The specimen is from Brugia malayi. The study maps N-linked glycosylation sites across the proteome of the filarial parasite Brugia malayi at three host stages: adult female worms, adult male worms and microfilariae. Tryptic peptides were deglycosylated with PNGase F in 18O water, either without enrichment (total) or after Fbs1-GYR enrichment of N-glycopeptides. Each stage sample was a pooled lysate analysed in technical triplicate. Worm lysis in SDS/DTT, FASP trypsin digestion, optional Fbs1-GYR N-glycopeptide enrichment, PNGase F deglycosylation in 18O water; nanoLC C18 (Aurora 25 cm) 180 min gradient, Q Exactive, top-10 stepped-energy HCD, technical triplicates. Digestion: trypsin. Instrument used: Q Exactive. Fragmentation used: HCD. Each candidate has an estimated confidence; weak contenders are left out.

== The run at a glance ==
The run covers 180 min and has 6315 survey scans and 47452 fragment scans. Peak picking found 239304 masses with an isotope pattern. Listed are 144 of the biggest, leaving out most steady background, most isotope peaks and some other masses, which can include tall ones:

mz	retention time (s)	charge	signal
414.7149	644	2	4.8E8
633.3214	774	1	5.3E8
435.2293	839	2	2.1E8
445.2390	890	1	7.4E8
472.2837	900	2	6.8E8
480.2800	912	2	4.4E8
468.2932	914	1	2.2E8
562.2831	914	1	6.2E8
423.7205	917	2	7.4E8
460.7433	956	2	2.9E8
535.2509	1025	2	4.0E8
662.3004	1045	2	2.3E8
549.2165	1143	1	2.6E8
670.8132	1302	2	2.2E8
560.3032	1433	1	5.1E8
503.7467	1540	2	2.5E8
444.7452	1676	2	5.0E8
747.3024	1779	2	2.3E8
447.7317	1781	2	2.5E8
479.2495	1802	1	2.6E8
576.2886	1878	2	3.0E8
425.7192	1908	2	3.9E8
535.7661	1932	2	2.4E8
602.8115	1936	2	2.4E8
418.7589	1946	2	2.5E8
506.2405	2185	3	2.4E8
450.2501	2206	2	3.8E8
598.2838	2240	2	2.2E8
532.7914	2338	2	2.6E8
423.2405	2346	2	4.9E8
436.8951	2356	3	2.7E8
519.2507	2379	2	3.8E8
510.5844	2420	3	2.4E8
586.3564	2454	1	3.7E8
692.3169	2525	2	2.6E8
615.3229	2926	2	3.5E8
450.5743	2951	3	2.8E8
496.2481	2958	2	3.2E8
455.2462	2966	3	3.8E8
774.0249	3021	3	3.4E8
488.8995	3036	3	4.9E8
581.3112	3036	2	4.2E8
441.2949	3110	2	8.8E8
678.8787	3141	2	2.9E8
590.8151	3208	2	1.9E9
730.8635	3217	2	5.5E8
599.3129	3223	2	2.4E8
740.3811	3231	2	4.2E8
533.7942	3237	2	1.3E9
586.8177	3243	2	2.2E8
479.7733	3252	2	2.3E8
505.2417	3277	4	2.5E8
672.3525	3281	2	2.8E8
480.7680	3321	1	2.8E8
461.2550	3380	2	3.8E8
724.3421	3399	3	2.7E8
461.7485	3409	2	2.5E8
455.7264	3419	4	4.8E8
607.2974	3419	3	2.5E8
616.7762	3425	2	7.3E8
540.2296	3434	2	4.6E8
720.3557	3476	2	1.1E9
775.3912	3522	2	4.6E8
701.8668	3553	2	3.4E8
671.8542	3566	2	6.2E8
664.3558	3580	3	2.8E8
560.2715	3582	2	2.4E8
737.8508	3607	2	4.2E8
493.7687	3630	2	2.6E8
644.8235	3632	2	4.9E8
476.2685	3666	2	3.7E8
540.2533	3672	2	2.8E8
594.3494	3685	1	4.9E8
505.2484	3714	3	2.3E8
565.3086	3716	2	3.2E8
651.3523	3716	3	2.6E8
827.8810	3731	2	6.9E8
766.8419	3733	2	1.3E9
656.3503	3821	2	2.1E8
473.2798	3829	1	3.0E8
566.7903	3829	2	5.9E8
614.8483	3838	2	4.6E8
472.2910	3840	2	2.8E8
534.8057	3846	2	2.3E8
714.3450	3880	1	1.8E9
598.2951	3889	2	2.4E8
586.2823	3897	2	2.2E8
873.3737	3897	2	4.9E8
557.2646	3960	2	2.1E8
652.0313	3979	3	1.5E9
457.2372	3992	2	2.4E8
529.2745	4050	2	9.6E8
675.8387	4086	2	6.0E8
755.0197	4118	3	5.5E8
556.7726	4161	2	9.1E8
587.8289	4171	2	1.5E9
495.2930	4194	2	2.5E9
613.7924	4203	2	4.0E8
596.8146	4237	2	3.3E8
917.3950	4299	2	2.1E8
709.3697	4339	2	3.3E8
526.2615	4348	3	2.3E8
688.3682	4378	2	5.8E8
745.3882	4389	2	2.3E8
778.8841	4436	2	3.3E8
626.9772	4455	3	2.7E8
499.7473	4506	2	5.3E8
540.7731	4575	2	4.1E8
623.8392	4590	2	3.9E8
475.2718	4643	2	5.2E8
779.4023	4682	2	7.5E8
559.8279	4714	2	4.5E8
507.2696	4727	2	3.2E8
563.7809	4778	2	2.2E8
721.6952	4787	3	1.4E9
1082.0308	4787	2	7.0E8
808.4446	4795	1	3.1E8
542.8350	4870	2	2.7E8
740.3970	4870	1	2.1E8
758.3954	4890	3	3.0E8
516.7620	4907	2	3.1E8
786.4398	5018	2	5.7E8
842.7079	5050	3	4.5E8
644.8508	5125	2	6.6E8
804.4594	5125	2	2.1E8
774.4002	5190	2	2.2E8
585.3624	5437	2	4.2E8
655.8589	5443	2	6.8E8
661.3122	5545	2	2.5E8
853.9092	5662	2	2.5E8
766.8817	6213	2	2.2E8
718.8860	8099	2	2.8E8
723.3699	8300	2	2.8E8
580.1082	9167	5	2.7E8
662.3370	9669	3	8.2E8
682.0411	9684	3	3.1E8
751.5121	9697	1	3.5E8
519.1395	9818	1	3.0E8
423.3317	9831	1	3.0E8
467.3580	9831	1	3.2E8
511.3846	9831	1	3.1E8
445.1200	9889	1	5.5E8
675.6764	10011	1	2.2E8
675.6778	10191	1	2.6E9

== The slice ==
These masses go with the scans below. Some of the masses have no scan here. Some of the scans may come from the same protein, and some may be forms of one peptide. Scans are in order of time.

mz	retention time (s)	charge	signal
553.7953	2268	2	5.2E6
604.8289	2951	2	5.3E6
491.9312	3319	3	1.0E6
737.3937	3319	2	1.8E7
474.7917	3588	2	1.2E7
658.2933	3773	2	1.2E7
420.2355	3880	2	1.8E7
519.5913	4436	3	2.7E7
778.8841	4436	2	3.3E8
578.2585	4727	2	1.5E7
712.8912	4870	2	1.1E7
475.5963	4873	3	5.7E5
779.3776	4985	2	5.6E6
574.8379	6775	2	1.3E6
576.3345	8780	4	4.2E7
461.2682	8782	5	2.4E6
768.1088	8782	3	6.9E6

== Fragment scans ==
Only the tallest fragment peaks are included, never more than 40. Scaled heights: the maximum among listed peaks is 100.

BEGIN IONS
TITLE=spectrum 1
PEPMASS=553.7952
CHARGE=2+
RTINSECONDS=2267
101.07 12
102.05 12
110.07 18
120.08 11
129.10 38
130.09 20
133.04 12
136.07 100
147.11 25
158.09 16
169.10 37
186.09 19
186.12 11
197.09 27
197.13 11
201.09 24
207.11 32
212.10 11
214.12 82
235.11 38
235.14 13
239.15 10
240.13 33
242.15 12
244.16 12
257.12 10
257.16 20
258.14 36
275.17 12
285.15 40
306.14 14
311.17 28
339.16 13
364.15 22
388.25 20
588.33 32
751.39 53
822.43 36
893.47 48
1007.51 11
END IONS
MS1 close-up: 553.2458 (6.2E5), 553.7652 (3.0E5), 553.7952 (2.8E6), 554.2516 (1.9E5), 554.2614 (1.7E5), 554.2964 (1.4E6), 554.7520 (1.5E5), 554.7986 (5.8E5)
Ion assignments: 147.11 y1, 275.17 y2, 388.25 y3, 588.33 y5, 751.39 y6, 822.43 y7, 893.47 y8, 1007.51 y9, 214.12 b2, 285.15 b3, 129.10 y1-H2O, 130.09 y1-NH3, 258.14 y2-NH3, 197.09 b2-NH3, 339.16 b4-NH3, 186.12 a2, 257.16 a3, 158.09 int(NA-CO), 186.09 int(NA), 201.09 int(AE), 207.11 int(AY-CO), 235.11 int(AY), 242.15 int(LQ), 257.12 int(NAA), 306.14 int(AAY), 364.15 int(YAE), 101.07 imm. Q, 102.05 imm. E, 136.07 imm. Y
Assignment: VNAAYAELQK
Certainty: confident, 99%

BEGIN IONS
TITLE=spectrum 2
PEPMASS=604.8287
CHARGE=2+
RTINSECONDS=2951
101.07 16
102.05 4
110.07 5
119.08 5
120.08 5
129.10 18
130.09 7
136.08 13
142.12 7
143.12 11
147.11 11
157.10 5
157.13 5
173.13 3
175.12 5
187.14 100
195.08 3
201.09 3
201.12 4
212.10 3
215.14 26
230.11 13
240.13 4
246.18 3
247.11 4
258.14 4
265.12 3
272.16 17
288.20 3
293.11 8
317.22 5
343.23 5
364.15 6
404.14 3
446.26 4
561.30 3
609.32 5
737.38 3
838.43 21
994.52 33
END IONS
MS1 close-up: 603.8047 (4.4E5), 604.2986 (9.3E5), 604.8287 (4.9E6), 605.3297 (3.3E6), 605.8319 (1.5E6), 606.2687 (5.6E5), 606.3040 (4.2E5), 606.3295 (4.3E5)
Ion assignments: 147.11 y1, 246.18 y2, 317.22 y3, 446.26 y4, 609.32 y5, 737.38 y6, 838.43 y7, 994.52 y9, 215.14 b2, 272.16 b3, 129.10 y1-H2O, 130.09 y1-NH3, 187.14 a2, 157.10 int(GV), 173.13 int(VT-CO), 201.09 int(EA), 201.12 int(VT), 212.10 int(TQ-H2O), 230.11 int(TQ), 240.13 int(GVT-H2O), 258.14 int(GVT), 265.12 int(YE-CO), 293.11 int(YE), 364.15 int(YEA), 101.07 imm. Q, 102.05 imm. E, 136.08 imm. Y
Assignment: TLGVTQYEAVK
Certainty: confident, 99%

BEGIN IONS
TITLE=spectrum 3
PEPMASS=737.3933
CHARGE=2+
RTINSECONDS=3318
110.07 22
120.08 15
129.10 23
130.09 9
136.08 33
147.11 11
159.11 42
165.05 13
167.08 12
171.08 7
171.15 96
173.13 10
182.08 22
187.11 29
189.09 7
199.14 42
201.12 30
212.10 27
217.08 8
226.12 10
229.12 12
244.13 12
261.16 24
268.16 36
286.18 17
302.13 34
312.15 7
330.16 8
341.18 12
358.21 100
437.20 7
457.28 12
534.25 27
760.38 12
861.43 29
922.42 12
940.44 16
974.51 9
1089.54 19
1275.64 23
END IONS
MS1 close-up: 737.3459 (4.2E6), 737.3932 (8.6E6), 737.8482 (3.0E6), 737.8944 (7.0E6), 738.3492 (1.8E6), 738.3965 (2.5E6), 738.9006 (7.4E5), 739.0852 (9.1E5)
Ion assignments: 147.11 y1, 261.16 y2, 358.21 y3, 457.28 y4, 760.38 y7, 861.43 y8, 974.51 y9, 1089.54 y10, 1275.64 y12, 199.14 b2, 286.18 b3, 129.10 y1-H2O, 130.09 y1-NH3, 244.13 y2-NH3, 341.18 y3-NH3, 268.16 b3-H2O, 171.15 a2, 159.11 int(VS-CO), 171.08 int(TS-H2O), 187.11 int(VS), 189.09 int(TS), 201.12 int(DI-CO), 212.10 int(PN), 217.08 int(SE), 229.12 int(DI), 302.13 int(SVD), 312.15 int(DIT-H2O), 330.16 int(DIT)
Assignment: VVSVDITSSEVPNK
Certainty: confident, 99%

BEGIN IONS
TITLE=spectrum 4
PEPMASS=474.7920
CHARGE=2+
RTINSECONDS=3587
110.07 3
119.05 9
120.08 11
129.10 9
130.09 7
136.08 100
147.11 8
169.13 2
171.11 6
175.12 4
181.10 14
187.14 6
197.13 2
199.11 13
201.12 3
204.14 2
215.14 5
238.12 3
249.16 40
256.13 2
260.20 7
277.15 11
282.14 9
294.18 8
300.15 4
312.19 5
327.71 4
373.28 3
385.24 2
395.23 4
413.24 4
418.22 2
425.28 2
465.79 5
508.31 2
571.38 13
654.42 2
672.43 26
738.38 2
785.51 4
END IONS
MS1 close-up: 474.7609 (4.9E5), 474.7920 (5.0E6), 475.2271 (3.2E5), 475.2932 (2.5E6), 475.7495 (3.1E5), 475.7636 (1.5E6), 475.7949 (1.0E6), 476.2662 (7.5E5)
Ion assignments: 147.11 y1, 260.20 y2, 373.28 y3, 571.38 y5, 672.43 y6, 785.51 y7, 277.15 b2, 129.10 y1-H2O, 130.09 y1-NH3, 654.42 y6-H2O, 327.71 y6-H2O^2, 249.16 a2, 465.79 parent-H2O^2, 171.11 int(TP-CO), 181.10 int(TP-H2O), 187.14 int(LT-CO), 197.13 int(LT-H2O), 199.11 int(TP), 215.14 int(LT), 282.14 int(TPT-H2O), 294.18 int(LTP-H2O), 300.15 int(TPT), 312.19 int(LTP), 413.24 int(LTPT), 425.28 int(PTIL), 136.08 imm. Y
Assignment: YLTPTILK
Certainty: confident, 99%

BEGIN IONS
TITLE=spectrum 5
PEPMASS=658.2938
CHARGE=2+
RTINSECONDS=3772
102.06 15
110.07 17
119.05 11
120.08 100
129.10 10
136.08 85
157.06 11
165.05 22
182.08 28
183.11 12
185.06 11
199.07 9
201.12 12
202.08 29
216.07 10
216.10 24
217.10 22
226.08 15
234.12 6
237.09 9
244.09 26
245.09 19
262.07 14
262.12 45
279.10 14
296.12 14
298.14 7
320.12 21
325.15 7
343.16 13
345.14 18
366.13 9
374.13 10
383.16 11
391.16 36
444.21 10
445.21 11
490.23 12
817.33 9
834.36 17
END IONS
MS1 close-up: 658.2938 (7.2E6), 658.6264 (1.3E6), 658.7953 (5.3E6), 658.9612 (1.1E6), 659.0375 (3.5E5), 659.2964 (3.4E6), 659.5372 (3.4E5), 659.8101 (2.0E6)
Ion assignments: 182.08 y1, 296.12 y2, 383.16 y3, 262.12 b2, 391.16 b3, 490.23 b4, 834.36 b7, 279.10 y2-NH3, 366.13 y3-NH3, 245.09 b2-NH3, 374.13 b3-NH3, 817.33 b7-NH3, 234.12 a2, 183.11 int(VT-H2O), 201.12 int(VT), 202.08 int(SN), 216.10 int(TN), 226.08 int(NE-H2O), 244.09 int(NE), 325.15 int(NEV-H2O), 343.16 int(NEV), 345.14 int(TNE), 444.21 int(NEVT), 102.06 imm. E, 120.08 imm. F, 136.08 imm. Y
Assignment: FNEVTNEVSNY
Certainty: confident, 99%

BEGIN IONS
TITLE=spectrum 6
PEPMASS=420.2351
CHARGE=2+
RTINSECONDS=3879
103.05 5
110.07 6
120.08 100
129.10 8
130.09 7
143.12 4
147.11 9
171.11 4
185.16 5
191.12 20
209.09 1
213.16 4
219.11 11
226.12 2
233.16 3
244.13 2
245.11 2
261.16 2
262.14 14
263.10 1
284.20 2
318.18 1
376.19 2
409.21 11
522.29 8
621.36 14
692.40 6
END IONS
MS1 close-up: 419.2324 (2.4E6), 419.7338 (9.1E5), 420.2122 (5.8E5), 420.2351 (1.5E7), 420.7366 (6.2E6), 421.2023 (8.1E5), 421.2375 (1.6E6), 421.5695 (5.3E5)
Ion assignments: 147.11 y1, 262.14 y2, 409.21 y3, 522.29 y4, 621.36 y5, 692.40 y6, 219.11 b2, 318.18 b3, 129.10 y1-H2O, 130.09 y1-NH3, 244.13 y2-H2O, 245.11 y2-NH3, 191.12 a2, 143.12 int(AV-CO), 171.11 int(AV), 185.16 int(VL-CO), 213.16 int(VL), 233.16 int(LF-CO), 261.16 int(LF), 263.10 int(FD), 284.20 int(AVL), 376.19 int(LFD), 120.08 imm. F
Assignment: FAVLFDK
Certainty: confident, 99%

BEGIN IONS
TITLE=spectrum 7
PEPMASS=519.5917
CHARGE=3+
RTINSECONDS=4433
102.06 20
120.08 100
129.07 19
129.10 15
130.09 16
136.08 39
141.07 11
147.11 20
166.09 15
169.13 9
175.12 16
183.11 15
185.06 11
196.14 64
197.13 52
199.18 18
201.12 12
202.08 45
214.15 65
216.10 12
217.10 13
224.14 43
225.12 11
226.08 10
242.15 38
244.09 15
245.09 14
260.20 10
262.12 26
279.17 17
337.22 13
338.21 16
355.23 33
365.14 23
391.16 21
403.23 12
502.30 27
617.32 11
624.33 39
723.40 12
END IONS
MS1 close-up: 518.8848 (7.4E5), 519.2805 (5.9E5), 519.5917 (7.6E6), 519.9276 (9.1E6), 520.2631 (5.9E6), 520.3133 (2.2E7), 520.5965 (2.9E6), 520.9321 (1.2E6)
Relative to scan 5, the neutral mass is about 241.18 Da heavier. Shared peaks include that scan's b2 and b3. Shifted by that mass: scan 5's y3 to 624.33 (y5 here).
Ion assignments: 147.11 y1, 260.20 y2, 624.33 y5, 723.40 y6, 262.12 b2, 391.16 b3, 129.10 y1-H2O, 130.09 y1-NH3, 245.09 b2-NH3, 365.14 int(SNY), 102.06 imm. E, 120.08 imm. F, 136.08 imm. Y
Assignment: FNEVTNEVSNYIK
Certainty: confident, 99%

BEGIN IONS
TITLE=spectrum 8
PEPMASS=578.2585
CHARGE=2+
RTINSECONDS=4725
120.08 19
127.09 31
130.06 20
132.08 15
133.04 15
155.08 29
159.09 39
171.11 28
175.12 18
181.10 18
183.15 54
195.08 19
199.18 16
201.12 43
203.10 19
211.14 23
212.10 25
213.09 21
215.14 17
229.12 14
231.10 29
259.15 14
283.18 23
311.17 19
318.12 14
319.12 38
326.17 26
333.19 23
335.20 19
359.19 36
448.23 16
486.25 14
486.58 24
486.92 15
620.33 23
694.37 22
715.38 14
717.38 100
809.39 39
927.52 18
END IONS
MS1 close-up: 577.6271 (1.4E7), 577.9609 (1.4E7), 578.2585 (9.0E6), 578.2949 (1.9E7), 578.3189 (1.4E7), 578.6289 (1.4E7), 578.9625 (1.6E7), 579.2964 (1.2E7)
Ion assignments: 175.12 y1, 448.23 y3, 694.37 y5, 809.39 y6, 318.12 y2-NH3, 133.04 a1, 319.12 a2, 120.08 imm. F, 159.09 imm. W
Assignment: C[Carbamidomethyl]WDFVIC[Carbamidomethyl]R
Certainty: confident, 99%

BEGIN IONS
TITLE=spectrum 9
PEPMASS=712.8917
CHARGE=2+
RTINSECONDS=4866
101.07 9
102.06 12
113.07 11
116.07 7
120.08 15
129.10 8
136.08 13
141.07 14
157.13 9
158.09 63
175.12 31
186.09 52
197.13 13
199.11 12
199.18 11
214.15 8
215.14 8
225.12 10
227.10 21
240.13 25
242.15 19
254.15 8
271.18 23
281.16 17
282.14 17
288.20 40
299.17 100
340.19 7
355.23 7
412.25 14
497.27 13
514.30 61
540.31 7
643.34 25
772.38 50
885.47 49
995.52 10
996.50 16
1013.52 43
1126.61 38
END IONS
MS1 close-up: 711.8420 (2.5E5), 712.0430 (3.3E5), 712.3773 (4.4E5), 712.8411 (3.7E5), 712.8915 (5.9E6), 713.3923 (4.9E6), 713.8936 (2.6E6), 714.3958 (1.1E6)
Ion assignments: 175.12 y1, 288.20 y2, 514.30 y4, 643.34 y5, 772.38 y6, 885.47 y7, 1013.52 y8, 1126.61 y9, 186.09 b2, 299.17 b3, 412.25 b4, 540.31 b5, 497.27 y4-NH3, 995.52 y8-H2O, 996.50 y8-NH3, 281.16 b3-H2O, 282.14 b3-NH3, 158.09 a2, 271.18 a3, 199.11 int(EP-CO), 214.15 int(LQ-CO), 227.10 int(EP), 242.15 int(LQ), 340.19 int(PEL), 355.23 int(LLQ), 101.07 imm. Q, 102.06 imm. E
Assignment: NALLQIEEPELR
Certainty: confident, 99%

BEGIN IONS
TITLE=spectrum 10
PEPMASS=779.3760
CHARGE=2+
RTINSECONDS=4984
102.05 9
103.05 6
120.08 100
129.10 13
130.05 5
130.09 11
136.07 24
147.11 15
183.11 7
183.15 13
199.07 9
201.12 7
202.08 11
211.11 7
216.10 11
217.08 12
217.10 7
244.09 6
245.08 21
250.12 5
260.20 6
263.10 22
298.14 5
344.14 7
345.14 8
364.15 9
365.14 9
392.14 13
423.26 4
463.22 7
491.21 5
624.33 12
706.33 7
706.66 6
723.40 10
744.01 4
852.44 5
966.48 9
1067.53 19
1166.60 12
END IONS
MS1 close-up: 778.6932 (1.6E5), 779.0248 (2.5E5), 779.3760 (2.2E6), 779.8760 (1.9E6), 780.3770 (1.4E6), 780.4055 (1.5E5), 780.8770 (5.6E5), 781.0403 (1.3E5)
Compared with scan 7, the neutral mass is about 0.98 Da heavier. Shared peaks include scan 7's y1, y2, y5 and y6. Shifted by that mass: scan 7's b2 to 263.10, b3 to 392.14.
Ion assignments: 147.11 y1, 260.20 y2, 423.26 y3, 624.33 y5, 723.40 y6, 852.44 y7, 966.48 y8, 1067.53 y9, 1166.60 y10, 263.10 b2, 392.14 b3, 491.21 b4, 129.10 y1-H2O, 130.09 y1-NH3, 364.15 a3, 463.22 a4, 183.11 int(VT-H2O), 201.12 int(VT), 202.08 int(SN), 216.10 int(TN), 217.08 int(N[Deamidated]E-CO), 244.09 int(NE), 245.08 int(N[Deamidated]E), 344.14 int(N[Deamidated]EV), 345.14 int(TNE), 365.14 int(SNY), 102.05 imm. E, 120.08 imm. F, 136.07 imm. Y
Assignment: FN[Deamidated]EVTNEVSNYIK
Certainty: confident, 98%

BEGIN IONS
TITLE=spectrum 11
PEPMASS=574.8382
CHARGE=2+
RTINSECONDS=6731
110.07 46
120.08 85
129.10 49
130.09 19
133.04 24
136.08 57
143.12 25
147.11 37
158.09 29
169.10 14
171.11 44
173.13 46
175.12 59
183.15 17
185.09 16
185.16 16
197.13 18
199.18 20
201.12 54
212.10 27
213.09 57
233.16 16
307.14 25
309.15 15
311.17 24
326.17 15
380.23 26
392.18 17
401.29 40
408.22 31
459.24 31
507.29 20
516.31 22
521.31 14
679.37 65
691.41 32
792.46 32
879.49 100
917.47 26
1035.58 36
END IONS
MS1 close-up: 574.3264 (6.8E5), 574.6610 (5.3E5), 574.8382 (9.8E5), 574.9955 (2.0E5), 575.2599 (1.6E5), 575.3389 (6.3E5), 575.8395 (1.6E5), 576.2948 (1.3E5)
Ion assignments: 175.12 y1, 401.29 y3, 516.31 y4, 679.37 y5, 792.46 y6, 879.49 y7, 1035.58 y9, 171.11 b2, 158.09 y1-NH3, 143.12 a2, 392.18 int(LYD), 136.08 imm. Y
Assignment: LGVSLYDIIR
Certainty: confident, 99%

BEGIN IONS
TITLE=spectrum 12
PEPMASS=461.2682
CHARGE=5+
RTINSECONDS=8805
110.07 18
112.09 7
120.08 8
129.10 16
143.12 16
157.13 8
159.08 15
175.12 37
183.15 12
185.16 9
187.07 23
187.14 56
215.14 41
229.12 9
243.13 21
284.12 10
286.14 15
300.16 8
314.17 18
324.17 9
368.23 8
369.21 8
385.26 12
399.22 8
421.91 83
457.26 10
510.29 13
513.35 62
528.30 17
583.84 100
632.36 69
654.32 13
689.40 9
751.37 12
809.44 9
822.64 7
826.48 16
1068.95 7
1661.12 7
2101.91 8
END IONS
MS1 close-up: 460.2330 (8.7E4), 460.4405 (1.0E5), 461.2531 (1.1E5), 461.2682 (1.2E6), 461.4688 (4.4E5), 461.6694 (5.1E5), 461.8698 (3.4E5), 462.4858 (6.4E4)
Ion assignments: 175.12 y1, 385.26 y3, 513.35 y4, 826.48 y7, 583.84 y10^2, 632.36 y11^2, 421.91 y11^3, 215.14 b2, 457.26 b4, 528.30 b5, 368.23 y3-NH3, 510.29 b5-H2O, 809.44 b8-H2O, 187.14 a2, 159.08 int(DA-CO), 187.07 int(DA), 229.12 int(LD), 243.13 int(LE), 286.14 int(DAV), 300.16 int(ALD), 314.17 int(LEA), 399.22 int(LDAV), 654.32 int(PSRPTD), 112.09 imm. R-NH3
Assignment: TLLEALDAVIPPSRPTDKPLR
Certainty: probable, 90%

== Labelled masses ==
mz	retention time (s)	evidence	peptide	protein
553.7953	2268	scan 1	VNAAYAELQK	arginine kinase (A0A0H5S1A6)
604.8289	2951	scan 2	TLGVTQYEAVK	arginine kinase (A0A0H5S1A6)
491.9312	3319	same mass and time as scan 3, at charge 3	VVSVDITSSEVPNK	arginine kinase (A0A0H5S1A6)
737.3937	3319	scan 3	VVSVDITSSEVPNK	arginine kinase (A0A0H5S1A6)
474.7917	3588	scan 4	YLTPTILK	arginine kinase (A0A0H5S1A6)
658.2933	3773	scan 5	FNEVTNEVSNY	Elongation factor 1-alpha (A0A1I9G191)
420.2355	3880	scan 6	FAVLFDK	arginine kinase (A0A0H5S1A6)
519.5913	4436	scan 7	FNEVTNEVSNYIK	Elongation factor 1-alpha (A0A1I9G191)
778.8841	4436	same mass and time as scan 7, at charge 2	FNEVTNEVSNYIK	Elongation factor 1-alpha (A0A1I9G191)
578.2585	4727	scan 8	C[Carbamidomethyl]WDFVIC[Carbamidomethyl]R	bma-cav-1
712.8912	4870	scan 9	NALLQIEEPELR	arginine kinase (A0A0H5S1A6)
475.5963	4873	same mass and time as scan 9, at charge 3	NALLQIEEPELR	arginine kinase (A0A0H5S1A6)
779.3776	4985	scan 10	FN[Deamidated]EVTNEVSNYIK	Elongation factor 1-alpha (A0A1I9G191)
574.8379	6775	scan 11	LGVSLYDIIR	arginine kinase (A0A0H5S1A6)
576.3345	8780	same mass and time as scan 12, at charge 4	TLLEALDAVIPPSRPTDKPLR	Elongation factor 1-alpha (A0A1I9G191)
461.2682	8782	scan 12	TLLEALDAVIPPSRPTDKPLR	Elongation factor 1-alpha (A0A1I9G191)
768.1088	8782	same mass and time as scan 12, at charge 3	TLLEALDAVIPPSRPTDKPLR	Elongation factor 1-alpha (A0A1I9G191)

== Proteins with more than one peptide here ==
- Scans 1, 2, 3, 4, 6, 9 and 11: 7 peptides of arginine kinase (Bm4803, A0A0H5S1A6). These scans cover residues 48-57, 68-75, 84-93, 116-122, 193-204, 347-360 and 369-379 of its 395 residues.
- Scans 5, 7, 10 and 12: 3 peptides of Elongation factor 1-alpha (Bm5195, A0A1I9G191). These scans cover residues 167-179 and 227-247 of its 467 residues.